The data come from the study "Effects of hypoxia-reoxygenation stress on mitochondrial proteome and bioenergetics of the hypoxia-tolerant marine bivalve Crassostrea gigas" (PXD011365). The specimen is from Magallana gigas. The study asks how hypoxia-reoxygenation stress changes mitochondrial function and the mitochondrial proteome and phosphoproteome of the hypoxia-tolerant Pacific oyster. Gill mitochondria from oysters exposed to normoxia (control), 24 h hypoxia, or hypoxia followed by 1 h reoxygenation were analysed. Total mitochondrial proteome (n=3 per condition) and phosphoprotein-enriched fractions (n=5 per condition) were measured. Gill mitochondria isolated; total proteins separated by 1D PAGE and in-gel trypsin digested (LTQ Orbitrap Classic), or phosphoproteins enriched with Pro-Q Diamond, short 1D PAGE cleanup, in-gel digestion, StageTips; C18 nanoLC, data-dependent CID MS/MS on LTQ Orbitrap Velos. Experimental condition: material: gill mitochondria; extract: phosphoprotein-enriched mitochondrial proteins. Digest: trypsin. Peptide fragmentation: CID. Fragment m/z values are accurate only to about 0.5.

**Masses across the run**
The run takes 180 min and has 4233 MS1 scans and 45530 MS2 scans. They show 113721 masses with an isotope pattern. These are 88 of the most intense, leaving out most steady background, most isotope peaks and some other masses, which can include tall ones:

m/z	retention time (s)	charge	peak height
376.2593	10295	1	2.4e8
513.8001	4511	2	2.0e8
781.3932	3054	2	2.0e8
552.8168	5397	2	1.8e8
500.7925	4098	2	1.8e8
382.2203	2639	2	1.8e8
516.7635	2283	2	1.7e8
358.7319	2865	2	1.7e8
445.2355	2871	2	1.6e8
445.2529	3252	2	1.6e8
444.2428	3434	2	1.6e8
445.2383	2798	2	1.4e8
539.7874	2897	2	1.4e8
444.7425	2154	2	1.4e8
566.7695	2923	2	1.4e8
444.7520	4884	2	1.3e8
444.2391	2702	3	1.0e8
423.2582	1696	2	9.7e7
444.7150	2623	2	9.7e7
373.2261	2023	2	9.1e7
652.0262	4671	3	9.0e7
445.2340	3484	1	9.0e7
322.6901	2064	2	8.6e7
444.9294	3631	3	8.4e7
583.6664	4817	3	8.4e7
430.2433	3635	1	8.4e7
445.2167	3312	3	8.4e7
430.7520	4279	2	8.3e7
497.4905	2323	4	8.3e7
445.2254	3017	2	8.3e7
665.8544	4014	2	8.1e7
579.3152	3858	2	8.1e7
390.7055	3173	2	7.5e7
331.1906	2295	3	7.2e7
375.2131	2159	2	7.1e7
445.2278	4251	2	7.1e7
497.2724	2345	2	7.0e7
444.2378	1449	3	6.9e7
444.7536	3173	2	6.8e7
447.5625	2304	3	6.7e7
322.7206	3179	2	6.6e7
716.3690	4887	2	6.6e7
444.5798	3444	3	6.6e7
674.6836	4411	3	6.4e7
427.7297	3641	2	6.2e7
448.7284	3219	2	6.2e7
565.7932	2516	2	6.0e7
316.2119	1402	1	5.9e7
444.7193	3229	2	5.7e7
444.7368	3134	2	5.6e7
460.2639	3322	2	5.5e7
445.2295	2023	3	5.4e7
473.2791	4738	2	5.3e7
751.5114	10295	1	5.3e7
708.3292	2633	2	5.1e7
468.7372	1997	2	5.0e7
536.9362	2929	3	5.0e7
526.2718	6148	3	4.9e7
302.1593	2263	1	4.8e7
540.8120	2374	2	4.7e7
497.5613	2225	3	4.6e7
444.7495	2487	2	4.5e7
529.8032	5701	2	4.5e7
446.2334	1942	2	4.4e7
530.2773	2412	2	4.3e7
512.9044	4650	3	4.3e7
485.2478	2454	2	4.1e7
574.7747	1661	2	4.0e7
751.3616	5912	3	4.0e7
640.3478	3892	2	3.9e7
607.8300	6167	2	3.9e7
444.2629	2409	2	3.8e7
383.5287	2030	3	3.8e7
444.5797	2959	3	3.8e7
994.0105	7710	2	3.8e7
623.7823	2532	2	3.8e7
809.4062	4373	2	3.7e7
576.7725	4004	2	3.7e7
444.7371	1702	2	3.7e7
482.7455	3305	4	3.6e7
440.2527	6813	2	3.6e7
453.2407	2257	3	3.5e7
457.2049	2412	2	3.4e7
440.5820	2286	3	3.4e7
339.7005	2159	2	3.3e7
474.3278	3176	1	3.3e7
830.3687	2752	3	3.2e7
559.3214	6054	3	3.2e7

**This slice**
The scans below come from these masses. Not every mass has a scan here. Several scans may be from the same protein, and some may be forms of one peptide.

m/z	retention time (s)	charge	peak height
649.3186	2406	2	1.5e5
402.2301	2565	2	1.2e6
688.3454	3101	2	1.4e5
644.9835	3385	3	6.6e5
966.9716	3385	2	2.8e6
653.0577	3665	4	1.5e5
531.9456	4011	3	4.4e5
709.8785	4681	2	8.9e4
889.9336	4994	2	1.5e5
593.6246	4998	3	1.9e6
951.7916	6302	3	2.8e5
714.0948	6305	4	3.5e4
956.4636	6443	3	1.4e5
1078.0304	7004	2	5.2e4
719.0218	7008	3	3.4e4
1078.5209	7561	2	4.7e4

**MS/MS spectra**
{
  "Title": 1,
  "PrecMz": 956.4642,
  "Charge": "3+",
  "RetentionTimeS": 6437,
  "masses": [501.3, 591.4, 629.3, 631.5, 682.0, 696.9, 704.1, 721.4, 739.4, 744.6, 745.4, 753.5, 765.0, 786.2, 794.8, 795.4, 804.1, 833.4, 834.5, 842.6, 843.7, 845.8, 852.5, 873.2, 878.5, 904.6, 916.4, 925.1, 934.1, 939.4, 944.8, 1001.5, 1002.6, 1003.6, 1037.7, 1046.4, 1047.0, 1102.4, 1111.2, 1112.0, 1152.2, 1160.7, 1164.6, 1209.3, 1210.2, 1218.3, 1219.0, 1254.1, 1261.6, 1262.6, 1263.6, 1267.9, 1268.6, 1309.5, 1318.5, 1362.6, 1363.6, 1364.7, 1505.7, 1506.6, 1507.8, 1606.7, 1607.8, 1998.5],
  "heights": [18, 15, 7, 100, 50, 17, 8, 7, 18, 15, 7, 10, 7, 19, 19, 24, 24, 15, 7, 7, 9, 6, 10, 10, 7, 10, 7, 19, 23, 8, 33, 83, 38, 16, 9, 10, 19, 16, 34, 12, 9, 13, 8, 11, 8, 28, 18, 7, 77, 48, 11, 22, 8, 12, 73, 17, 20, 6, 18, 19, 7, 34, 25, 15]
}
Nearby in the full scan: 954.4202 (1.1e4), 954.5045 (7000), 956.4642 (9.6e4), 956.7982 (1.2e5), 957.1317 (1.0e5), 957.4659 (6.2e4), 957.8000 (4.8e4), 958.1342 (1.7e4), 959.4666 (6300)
What each peak is:
- 591.4: y5+
- 704.1: y6+ +I
- 833.4: y7+ +E
- 904.6: y8+ +A
- 1001.5: y9+ +P
- 501.3: y9++
- 1164.6: y10+ +Y
- 1261.6: y11+ +P
- 631.5: y11++
- 1362.6: y12+ +T
- 682.0: y12++
- 842.6: y15++ +HAL
- 1047.0: y19++
- 1111.2: y20++ +E
- 1160.7: y21++ +V
- 1218.3: y22++ +D
- 1267.9: y23++ +V
- 845.8: y23+++
- 1318.5: y24++ +T
- 696.9: b13++
- 1505.7: b14+ +L
- 753.5: b14++
- 1606.7: b15+ +T
- 804.1: b15++
- 852.5: b16++ +P
- 934.1: b17++ +Y
- 765.0: y14-H2O++
- 1037.7: y19-H2O++
- 629.3: b6-H2O+
- 744.6: b14-H2O++
- 794.8: b15-H2O++
- 925.1: b17-H2O++
- 834.5: y7+ isotope
- 1002.6: y9+ isotope
- 1262.6: y11+ isotope
- 1506.6: b14+ isotope
- 1607.8: b15+ isotope
Hits: {"TMTVDVESSYAHALTPYPAEITQSQK": "very strong, 99%"}
Protein: a variant or close relative of Dolichyl-diphosphooligosaccharide--protein glycosyltransferase subunit 1 (A0A8W8LRU3, Magallana gigas)

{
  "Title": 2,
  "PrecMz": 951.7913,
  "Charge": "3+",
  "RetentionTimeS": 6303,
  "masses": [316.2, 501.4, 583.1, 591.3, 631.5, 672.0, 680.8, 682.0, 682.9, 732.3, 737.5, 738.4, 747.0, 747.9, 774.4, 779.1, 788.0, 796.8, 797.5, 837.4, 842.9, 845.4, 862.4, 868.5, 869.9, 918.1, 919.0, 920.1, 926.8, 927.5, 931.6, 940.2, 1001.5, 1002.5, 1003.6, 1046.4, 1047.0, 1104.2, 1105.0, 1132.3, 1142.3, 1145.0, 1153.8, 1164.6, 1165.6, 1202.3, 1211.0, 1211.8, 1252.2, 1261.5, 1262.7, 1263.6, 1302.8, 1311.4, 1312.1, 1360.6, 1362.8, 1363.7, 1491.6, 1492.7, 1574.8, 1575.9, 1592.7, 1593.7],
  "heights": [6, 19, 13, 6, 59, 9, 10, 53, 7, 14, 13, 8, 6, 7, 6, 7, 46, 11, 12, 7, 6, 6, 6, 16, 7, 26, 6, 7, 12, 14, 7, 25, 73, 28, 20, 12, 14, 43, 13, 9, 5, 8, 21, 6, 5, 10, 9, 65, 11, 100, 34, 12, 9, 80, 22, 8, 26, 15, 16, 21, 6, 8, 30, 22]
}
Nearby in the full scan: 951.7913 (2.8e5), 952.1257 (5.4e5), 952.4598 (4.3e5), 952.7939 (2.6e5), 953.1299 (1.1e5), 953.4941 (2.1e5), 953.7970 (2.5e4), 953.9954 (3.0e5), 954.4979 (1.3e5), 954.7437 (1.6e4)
What each peak is:
- 591.3: y5+
- 1001.5: y9+
- 501.4: y9++
- 1164.6: y10+ +Y
- 583.1: y10++
- 1261.5: y11+ +P
- 631.5: y11++
- 1362.8: y12+ +T
- 682.0: y12++
- 842.9: y15++ +HAL
- 1046.4: y19++
- 1104.2: y20++ +D
- 1153.8: y21++ +V
- 1211.0: y22++ +D
- 1311.4: y24++ +TV
- 1491.6: b14+
- 1592.7: b15+ +T
- 796.8: b15++
- 845.4: b16++ +P
- 926.8: b17++ +Y
- 1132.3: b21++
- 1202.3: y22-H2O++
- 316.2: b3-H2O+
- 1360.6: b13-H2O+
- 680.8: b13-H2O++
- 737.5: b14-H2O++
- 1574.8: b15-H2O+
- 788.0: b15-H2O++
- 918.1: b17-H2O++ or y25+++
- 1002.5: y9+ isotope
- 1165.6: y10+ isotope
- 1262.7: y11+ isotope
- 1363.7: y12+ isotope
- 1593.7: b15+ isotope
Hits: {"TMTVDVDSSYAHALTPYPAEITQSQK": "strong, 90%"}
Protein: Dolichyl-diphosphooligosaccharide--protein glycosyltransferase subunit 1 (A0A8W8LRU3, Magallana gigas)

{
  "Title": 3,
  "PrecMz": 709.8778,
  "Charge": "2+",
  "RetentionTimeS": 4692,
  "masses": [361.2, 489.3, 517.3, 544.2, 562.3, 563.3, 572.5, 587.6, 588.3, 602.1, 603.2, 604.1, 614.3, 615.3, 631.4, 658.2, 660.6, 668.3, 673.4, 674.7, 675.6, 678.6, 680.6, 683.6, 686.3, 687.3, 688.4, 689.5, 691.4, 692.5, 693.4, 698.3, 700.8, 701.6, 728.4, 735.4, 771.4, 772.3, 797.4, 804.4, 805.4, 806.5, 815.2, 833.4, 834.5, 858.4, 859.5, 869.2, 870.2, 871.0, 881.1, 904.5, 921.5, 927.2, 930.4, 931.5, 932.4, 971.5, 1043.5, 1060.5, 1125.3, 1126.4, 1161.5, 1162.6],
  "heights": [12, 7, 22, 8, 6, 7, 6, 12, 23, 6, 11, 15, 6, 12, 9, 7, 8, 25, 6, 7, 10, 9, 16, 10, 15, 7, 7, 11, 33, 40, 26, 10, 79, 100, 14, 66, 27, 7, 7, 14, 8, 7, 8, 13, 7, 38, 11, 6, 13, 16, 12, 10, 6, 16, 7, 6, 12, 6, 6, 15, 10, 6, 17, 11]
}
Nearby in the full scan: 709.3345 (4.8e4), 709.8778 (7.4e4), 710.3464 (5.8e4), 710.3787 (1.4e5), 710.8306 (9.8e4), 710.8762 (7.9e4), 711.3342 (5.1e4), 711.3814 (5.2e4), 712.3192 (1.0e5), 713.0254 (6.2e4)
What each peak is:
- 489.3: y4+
- 604.1: y5+ +D
- 691.4: y6+ +S
- 804.4: y7+ +I
- 932.4: y8+ +Q
- 1060.5: y9+ +Q
- 1161.5: y10+ +T
- 615.3: b5+
- 728.4: b6+ +I
- 930.4: b8+ +SD
- 673.4: y6-H2O+
- 797.4: b7-H2O+
- 700.8: prec-H2O++
- 805.4: y7+ isotope
- 1162.6: y10+ isotope
Hits: {"[Carbamidomethyl]-SLTQQISDLQTK": "moderate, 70%", "something unlisted": "very weak, 30%"}
Protein: Dolichyl-diphosphooligosaccharide--protein glycosyltransferase subunit 1 (A0A8W8LRU3, Magallana gigas), if the peptide is right

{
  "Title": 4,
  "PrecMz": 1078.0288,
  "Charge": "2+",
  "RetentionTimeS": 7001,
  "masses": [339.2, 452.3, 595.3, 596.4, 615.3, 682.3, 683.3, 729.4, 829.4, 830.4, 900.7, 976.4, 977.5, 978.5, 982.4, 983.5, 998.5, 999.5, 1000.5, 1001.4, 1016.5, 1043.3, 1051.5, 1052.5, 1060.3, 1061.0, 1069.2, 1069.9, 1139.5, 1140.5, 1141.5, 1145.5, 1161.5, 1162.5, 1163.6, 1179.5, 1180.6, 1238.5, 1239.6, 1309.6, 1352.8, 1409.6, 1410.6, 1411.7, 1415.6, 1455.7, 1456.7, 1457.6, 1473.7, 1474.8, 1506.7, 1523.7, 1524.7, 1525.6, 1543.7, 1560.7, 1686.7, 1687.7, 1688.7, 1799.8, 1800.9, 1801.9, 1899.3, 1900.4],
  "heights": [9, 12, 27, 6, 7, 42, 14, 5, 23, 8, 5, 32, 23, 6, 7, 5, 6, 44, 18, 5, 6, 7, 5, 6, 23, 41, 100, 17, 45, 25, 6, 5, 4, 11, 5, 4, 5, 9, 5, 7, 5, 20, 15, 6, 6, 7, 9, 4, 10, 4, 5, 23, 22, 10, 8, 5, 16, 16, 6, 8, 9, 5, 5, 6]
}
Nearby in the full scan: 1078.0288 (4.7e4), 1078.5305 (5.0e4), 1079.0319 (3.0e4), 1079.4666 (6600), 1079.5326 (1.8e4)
What each peak is:
- 595.3: y5+
- 682.3: y6+ +S
- 829.4: y7+ +F
- 976.4: y8+ +F
- 1139.5: y9+ +Y
- 1238.5: y10+ +V
- 1352.8: y11+ +N
- 1409.6: y12+ +G
- 1523.7: y13+ +N
- 1686.7: y14+ +Y
- 1799.8: y15+ +L
- 900.7: y15++
- 1016.5: b9+
- 1179.5: b10+ +Y
- 1473.7: b12+ +FF
- 1560.7: b13+ +S
- 1506.7: y13-NH3+
- 339.2: b3-NH3+
- 452.3: b4-NH3+
- 615.3: b5-NH3+
- 729.4: b6-NH3+
- 998.5: b9-H2O+
- 999.5: b9-NH3+
- 1161.5: b10-H2O+
- 1162.5: b10-NH3+
- 1309.6: b11-NH3+
- 1455.7: b12-H2O+
- 1456.7: b12-NH3+
- 1543.7: b13-NH3+
- 1069.2: prec-H2O++
- 596.4: y5+ isotope
- 683.3: y6+ isotope
- 830.4: y7+ isotope
- 977.5: y8+ isotope
- 1000.5: b9-NH3+ isotope
- 1140.5: y9+ isotope
- 1163.6: b10-NH3+ isotope
- 1239.6: y10+ isotope
- 1410.6: y12+ isotope
- 1457.6: b12-NH3+ isotope
- 1474.8: b12+ isotope
- 1524.7: y13+ isotope
- 1687.7: y14+ isotope
- 1800.9: y15+ isotope
Hits: {"QQVLYNGNVYFFSPYSTK": "very strong, 99%"}
Protein: Dolichyl-diphosphooligosaccharide--protein glycosyltransferase subunit 1 (A0A8W8LRU3, Magallana gigas)

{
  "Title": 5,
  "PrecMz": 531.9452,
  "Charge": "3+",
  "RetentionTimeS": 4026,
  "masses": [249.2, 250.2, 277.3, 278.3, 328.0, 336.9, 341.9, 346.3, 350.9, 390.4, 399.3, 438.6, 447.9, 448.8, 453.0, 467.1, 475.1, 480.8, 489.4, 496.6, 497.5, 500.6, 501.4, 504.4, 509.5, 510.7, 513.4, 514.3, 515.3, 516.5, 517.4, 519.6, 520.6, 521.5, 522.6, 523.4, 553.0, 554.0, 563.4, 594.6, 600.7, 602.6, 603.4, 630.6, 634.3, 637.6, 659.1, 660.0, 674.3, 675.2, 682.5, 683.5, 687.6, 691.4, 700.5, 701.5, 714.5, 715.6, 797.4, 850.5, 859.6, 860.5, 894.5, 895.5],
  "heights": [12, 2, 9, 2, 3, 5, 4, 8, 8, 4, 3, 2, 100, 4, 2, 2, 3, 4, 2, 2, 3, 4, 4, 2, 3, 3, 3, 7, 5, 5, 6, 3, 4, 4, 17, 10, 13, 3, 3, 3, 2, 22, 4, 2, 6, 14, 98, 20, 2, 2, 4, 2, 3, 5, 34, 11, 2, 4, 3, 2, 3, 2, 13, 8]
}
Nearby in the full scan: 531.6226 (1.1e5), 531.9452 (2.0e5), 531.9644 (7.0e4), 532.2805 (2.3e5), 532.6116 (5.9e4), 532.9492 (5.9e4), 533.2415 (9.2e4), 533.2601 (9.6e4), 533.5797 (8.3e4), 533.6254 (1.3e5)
What each peak is:
- 894.5: y8+
- 447.9: y8++
- 514.3: b4+
- 700.5: b6+ +SV
- 701.5: b6+ isotope
- 895.5: y8+ isotope
Hits: {"AKQWSVPYVETSAK": "very strong, 98%"}
Protein: small monomeric GTPase (A0A8W8M3W9, Magallana gigas)

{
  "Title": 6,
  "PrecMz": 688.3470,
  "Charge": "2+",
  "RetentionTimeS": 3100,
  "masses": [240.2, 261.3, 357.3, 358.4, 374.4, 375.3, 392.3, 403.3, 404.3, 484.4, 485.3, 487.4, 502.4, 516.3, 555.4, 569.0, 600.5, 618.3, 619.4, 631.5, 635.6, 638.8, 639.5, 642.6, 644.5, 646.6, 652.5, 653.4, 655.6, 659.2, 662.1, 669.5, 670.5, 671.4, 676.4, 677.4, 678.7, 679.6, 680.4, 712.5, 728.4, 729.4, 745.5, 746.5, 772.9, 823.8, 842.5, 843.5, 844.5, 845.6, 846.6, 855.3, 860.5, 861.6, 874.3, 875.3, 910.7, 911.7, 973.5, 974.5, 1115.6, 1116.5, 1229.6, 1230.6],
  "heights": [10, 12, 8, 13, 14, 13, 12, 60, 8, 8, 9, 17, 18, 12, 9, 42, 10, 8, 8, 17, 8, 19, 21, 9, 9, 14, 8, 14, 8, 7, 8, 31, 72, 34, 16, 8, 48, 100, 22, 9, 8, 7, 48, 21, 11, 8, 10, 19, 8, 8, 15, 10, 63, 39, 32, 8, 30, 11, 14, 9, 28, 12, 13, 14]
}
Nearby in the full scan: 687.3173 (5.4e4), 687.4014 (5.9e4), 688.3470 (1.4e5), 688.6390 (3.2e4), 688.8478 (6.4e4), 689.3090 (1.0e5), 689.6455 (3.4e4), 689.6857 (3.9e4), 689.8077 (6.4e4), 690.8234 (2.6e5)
What each peak is:
- 261.3: y2+ +NK
- 374.4: y3+ +I
- 502.4: y4+ +K
- 631.5: y5+ +E
- 745.5: y6+ +N
- 860.5: y7+ +D
- 973.5: y8+ +L
- 487.4: y8++
- 569.0: y9++ +Y
- 240.2: b2+ +[Gln->pyro-Glu]-QQ
- 403.3: b3+ +Y
- 516.3: b4+ +L
- 874.3: b7+ +DNE
- 1115.6: b9+ +KI
- 1229.6: b10+ +N
- 357.3: y3-NH3+
- 484.4: y4-H2O+
- 485.3: y4-NH3+
- 842.5: y7-H2O+
- 843.5: y7-NH3+
- 728.4: b6-NH3+ or y6-NH3+
- 679.6: prec-H2O++
- 404.3: b3+ isotope
- 746.5: y6+ isotope
- 844.5: y7-NH3+ isotope
- 861.6: y7+ isotope
- 875.3: b7+ isotope
- 974.5: y8+ isotope
- 1116.5: b9+ isotope
Hits: {"[Gln->pyro-Glu]-QQYLDNEKINK": "very strong, 99%"}
Protein: Dolichyl-diphosphooligosaccharide--protein glycosyltransferase subunit 1 (A0A8W8LRU3, Magallana gigas)

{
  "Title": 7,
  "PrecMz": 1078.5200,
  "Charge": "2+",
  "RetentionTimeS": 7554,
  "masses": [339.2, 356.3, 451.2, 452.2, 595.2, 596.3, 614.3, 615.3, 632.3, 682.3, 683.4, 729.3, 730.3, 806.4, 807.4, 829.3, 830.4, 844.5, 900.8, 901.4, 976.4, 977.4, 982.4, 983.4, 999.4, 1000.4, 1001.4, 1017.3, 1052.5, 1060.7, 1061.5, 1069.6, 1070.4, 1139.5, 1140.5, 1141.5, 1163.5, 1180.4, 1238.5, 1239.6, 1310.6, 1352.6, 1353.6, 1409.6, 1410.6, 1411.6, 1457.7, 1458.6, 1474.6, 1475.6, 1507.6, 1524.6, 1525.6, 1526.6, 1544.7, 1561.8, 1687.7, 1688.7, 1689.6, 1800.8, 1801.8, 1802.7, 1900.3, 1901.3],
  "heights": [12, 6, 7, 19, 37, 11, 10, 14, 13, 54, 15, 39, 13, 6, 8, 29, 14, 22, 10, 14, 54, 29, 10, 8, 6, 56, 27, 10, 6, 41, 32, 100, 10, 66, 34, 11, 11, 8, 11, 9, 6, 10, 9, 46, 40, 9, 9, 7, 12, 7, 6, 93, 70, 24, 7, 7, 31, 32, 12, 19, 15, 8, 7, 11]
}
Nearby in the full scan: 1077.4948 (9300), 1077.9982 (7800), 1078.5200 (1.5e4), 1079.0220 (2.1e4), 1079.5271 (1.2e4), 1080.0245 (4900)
Against scan 4, the neutral mass is about 0.98 Da heavier. Recurring here: that scan's y6+, y7+, y8+, y9+, y10+, y11+, y12+ and y15++.
What each peak is:
- 595.2: y5+
- 682.3: y6+ +S
- 829.3: y7+ +F
- 976.4: y8+ +F
- 1139.5: y9+ +Y
- 1238.5: y10+ +V
- 1352.6: y11+ +N
- 1409.6: y12+ +G
- 1524.6: y13+ +N[Deamidated]
- 1687.7: y14+ +Y
- 844.5: y14++
- 1800.8: y15+ +L
- 900.8: y15++
- 356.3: b3+ +QQV
- 632.3: b5+ +LY
- 1017.3: b9+
- 1180.4: b10+ +Y
- 1474.6: b12+ +FF
- 1561.8: b13+ +S
- 1507.6: y13-NH3+
- 339.2: b3-NH3+
- 451.2: b4-H2O+
- 452.2: b4-NH3+
- 614.3: b5-H2O+
- 615.3: b5-NH3+
- 729.3: b6-H2O+
- 901.4: b8-NH3+
- 999.4: b9-H2O+
- 1000.4: b9-NH3+
- 1163.5: b10-NH3+
- 1310.6: b11-NH3+
- 1544.7: b13-NH3+
- 1069.6: prec-H2O++
- 596.3: y5+ isotope
- 683.4: y6+ isotope
- 830.4: y7+ isotope
- 977.4: y8+ isotope
- 1001.4: b9-NH3+ isotope
- 1140.5: y9+ isotope
- 1239.6: y10+ isotope
- 1353.6: y11+ isotope
- 1410.6: y12+ isotope
- 1475.6: b12+ isotope
- 1525.6: y13+ isotope
- 1688.7: y14+ isotope
- 1801.8: y15+ isotope
Hits: {"QQVLYN[Deamidated]GNVYFFSPYSTK": "strong, 95%"}
Protein: Dolichyl-diphosphooligosaccharide--protein glycosyltransferase subunit 1 (A0A8W8LRU3, Magallana gigas)

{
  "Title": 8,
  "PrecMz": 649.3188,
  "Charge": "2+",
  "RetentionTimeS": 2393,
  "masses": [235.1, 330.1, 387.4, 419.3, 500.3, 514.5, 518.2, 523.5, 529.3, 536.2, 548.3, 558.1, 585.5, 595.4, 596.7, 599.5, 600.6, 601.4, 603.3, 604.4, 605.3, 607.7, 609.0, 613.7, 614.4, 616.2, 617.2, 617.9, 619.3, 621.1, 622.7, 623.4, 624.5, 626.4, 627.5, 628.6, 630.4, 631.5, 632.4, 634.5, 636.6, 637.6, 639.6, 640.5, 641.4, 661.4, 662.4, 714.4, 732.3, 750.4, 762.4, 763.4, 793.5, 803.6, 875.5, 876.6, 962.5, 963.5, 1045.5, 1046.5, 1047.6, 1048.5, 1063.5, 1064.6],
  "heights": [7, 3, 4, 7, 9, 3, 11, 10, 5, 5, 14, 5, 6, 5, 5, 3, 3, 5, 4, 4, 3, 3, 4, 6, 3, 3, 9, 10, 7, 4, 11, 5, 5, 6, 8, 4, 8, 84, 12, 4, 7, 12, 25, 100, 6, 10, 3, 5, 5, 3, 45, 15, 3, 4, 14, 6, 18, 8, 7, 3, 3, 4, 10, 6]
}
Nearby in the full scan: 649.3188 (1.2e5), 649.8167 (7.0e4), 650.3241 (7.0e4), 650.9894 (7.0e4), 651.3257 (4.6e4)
What each peak is:
- 419.3: y4+
- 548.3: y5+ +E
- 661.4: y6+ +L
- 762.4: y7+ +T
- 875.5: y8+ +I
- 962.5: y9+ +S
- 1063.5: y10+ +T
- 235.1: b2+ +M[Oxidation]S
- 536.2: b5+ +TSI
- 750.4: b7+ +TL
- 1045.5: y10-H2O+
- 523.5: y10-H2O++
- 518.2: b5-H2O+
- 619.3: b6-H2O+
- 732.3: b7-H2O+
- 640.5: prec-H2O++
- 662.4: y6+ isotope
- 763.4: y7+ isotope
- 876.6: y8+ isotope
- 963.5: y9+ isotope
- 1064.6: y10+ isotope
Hits: {"M[Oxidation]STSITLENTGK": "very strong, 99%"}
Protein: Dolichyl-diphosphooligosaccharide--protein glycosyltransferase subunit 1 (A0A8W8LRU3, Magallana gigas)

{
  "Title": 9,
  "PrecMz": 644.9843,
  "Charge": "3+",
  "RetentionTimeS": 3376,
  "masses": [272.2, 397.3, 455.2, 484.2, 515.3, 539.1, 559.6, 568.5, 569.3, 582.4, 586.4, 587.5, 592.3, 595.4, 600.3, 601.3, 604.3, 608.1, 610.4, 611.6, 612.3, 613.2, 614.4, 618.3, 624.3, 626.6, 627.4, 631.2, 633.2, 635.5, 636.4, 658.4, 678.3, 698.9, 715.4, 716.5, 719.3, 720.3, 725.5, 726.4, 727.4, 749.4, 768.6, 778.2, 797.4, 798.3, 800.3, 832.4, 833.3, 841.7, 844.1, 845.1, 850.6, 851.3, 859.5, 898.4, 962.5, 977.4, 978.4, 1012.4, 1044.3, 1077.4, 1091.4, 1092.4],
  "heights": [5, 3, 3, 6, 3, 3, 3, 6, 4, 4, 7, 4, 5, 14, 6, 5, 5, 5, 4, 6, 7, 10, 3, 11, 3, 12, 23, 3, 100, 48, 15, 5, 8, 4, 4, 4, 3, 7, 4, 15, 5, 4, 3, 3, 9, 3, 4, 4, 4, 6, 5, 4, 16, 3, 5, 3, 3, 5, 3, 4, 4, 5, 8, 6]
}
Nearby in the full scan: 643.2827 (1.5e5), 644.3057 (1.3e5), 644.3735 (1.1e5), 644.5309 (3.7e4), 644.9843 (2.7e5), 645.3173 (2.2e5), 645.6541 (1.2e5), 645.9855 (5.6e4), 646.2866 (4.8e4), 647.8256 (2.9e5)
What each peak is:
- 397.3: y3+ +YSK
- 484.2: y4+ +S
- 613.2: y5+ +E
- 726.4: y6+ +I
- 797.4: y7+ +A
- 898.4: y8+ +T
- 1012.4: y9+ +N
- 658.4: y12++ +TTT
- 859.5: y16++
- 618.3: b6+
- 719.3: b7+ +T
- 604.3: b12++
- 600.3: b6-H2O+
- 595.4: b12-H2O++
- 850.6: b16++ or y16-H2O++
- 614.4: y5+ isotope
- 727.4: y6+ isotope
- 798.3: y7+ isotope
Hits: {"SQTTTVTTTNTAIESYSK": "very strong, 99%"}
Protein: Dolichyl-diphosphooligosaccharide--protein glycosyltransferase subunit 1 (A0A8W8LRU3, Magallana gigas)

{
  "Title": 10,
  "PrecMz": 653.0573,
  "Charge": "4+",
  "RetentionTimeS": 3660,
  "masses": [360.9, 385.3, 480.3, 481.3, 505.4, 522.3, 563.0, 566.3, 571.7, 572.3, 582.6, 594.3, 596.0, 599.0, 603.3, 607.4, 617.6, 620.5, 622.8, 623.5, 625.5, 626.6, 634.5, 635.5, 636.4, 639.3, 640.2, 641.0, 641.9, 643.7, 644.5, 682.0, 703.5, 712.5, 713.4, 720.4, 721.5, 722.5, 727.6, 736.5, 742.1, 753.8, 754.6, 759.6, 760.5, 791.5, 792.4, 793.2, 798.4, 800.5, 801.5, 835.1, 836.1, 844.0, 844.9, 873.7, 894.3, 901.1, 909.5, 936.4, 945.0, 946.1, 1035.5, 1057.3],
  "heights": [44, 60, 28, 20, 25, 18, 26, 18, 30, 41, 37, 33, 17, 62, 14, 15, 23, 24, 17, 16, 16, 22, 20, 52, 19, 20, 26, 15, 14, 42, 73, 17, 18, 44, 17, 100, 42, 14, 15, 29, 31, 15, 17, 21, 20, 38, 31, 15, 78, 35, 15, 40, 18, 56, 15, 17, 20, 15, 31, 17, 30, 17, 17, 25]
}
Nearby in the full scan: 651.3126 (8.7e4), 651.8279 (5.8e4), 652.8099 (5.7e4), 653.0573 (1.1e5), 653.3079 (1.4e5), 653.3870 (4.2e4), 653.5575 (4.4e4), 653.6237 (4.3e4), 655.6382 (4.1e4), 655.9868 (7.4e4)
What each peak is: none
Hits: unidentified

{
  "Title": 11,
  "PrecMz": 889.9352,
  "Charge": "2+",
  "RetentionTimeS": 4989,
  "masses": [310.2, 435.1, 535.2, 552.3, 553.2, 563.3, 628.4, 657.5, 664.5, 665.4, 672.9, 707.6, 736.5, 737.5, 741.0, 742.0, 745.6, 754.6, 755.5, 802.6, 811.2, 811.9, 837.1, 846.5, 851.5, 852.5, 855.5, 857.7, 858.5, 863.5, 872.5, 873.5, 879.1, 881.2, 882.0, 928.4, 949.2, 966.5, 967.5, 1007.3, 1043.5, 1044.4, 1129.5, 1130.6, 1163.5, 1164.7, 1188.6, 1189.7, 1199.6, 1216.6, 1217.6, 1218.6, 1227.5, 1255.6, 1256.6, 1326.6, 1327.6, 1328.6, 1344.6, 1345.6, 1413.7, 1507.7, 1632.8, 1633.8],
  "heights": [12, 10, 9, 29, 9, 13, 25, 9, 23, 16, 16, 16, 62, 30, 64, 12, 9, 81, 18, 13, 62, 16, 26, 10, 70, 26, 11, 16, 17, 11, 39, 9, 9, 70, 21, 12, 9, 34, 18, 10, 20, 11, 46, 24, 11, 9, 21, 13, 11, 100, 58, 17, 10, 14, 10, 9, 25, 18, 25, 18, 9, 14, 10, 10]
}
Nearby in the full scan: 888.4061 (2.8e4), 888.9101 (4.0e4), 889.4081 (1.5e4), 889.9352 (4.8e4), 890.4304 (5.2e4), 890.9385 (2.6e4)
What each peak is:
- 310.2: y2+ +YK
- 552.3: y4+ +NK
- 665.4: y5+ +I
- 736.5: y6+ +A
- 851.5: y7+ +D
- 966.5: y8+ +D
- 1129.5: y9+ +Y
- 1216.6: y10+ +S
- 1344.6: y11+ +Q
- 672.9: y11++
- 1507.7: y12+ +Y
- 754.6: y12++
- 811.2: y13++ +L
- 846.5: y14++ +A
- 435.1: b4+
- 563.3: b5+ +Q
- 928.4: b8+ +SYD
- 1043.5: b9+ +D
- 1227.5: b11+ +AI
- 1632.8: b14+ +NKY
- 1327.6: y11-NH3+
- 535.2: a5+ or y4-NH3+
- 1199.6: y10-NH3+ or a11+
- 881.2: prec-H2O++
- 553.2: y4+ isotope
- 737.5: y6+ isotope
- 852.5: y7+ isotope
- 967.5: y8+ isotope
- 1044.4: b9+ isotope
- 1130.6: y9+ isotope
- 1217.6: y10+ isotope
- 1328.6: y11-NH3+ isotope
- 1345.6: y11+ isotope
- 1633.8: b14+ isotope
Hits: {"SALYQSYDDAINKYK": "very strong, 99%"}
Protein: Dolichyl-diphosphooligosaccharide--protein glycosyltransferase subunit 1 (A0A8W8LRU3, Magallana gigas)

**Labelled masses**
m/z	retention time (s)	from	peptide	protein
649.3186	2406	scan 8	M[Oxidation]STSITLENTGK	Dolichyl-diphosphooligosaccharide--protein glycosyltransferase subunit 1 (A0A8W8LRU3)
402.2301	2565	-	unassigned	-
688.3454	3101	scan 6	[Gln->pyro-Glu]-QQYLDNEKINK	Dolichyl-diphosphooligosaccharide--protein glycosyltransferase subunit 1 (A0A8W8LRU3)
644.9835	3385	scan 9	SQTTTVTTTNTAIESYSK	Dolichyl-diphosphooligosaccharide--protein glycosyltransferase subunit 1 (A0A8W8LRU3)
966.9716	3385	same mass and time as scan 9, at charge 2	SQTTTVTTTNTAIESYSK	Dolichyl-diphosphooligosaccharide--protein glycosyltransferase subunit 1 (A0A8W8LRU3)
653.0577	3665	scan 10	unassigned	-
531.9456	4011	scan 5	AKQWSVPYVETSAK	small monomeric GTPase (A0A8W8M3W9)
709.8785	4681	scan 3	[Carbamidomethyl]-SLTQQISDLQTK (uncertain)	Dolichyl-diphosphooligosaccharide--protein glycosyltransferase subunit 1 (A0A8W8LRU3), if the peptide is right
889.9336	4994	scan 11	SALYQSYDDAINKYK	Dolichyl-diphosphooligosaccharide--protein glycosyltransferase subunit 1 (A0A8W8LRU3)
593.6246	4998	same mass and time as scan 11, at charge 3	SALYQSYDDAINKYK	Dolichyl-diphosphooligosaccharide--protein glycosyltransferase subunit 1 (A0A8W8LRU3)
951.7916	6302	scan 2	TMTVDVDSSYAHALTPYPAEITQSQK	Dolichyl-diphosphooligosaccharide--protein glycosyltransferase subunit 1 (A0A8W8LRU3)
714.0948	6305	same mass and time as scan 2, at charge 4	TMTVDVDSSYAHALTPYPAEITQSQK	Dolichyl-diphosphooligosaccharide--protein glycosyltransferase subunit 1 (A0A8W8LRU3)
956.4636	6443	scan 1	TMTVDVESSYAHALTPYPAEITQSQK	a variant or close relative of Dolichyl-diphosphooligosaccharide--protein glycosyltransferase subunit 1 (A0A8W8LRU3)
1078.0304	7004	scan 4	QQVLYNGNVYFFSPYSTK	Dolichyl-diphosphooligosaccharide--protein glycosyltransferase subunit 1 (A0A8W8LRU3)
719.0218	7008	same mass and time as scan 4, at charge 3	QQVLYNGNVYFFSPYSTK	Dolichyl-diphosphooligosaccharide--protein glycosyltransferase subunit 1 (A0A8W8LRU3)
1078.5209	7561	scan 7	QQVLYN[Deamidated]GNVYFFSPYSTK	Dolichyl-diphosphooligosaccharide--protein glycosyltransferase subunit 1 (A0A8W8LRU3)

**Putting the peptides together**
- Scans 1, 2, 4, 6, 7, 8, 9 and 11: 7 peptides of Dolichyl-diphosphooligosaccharide--protein glycosyltransferase subunit 1 (A0A8W8LRU3, Magallana gigas) or of its close relatives. Scan 3 may belong here too.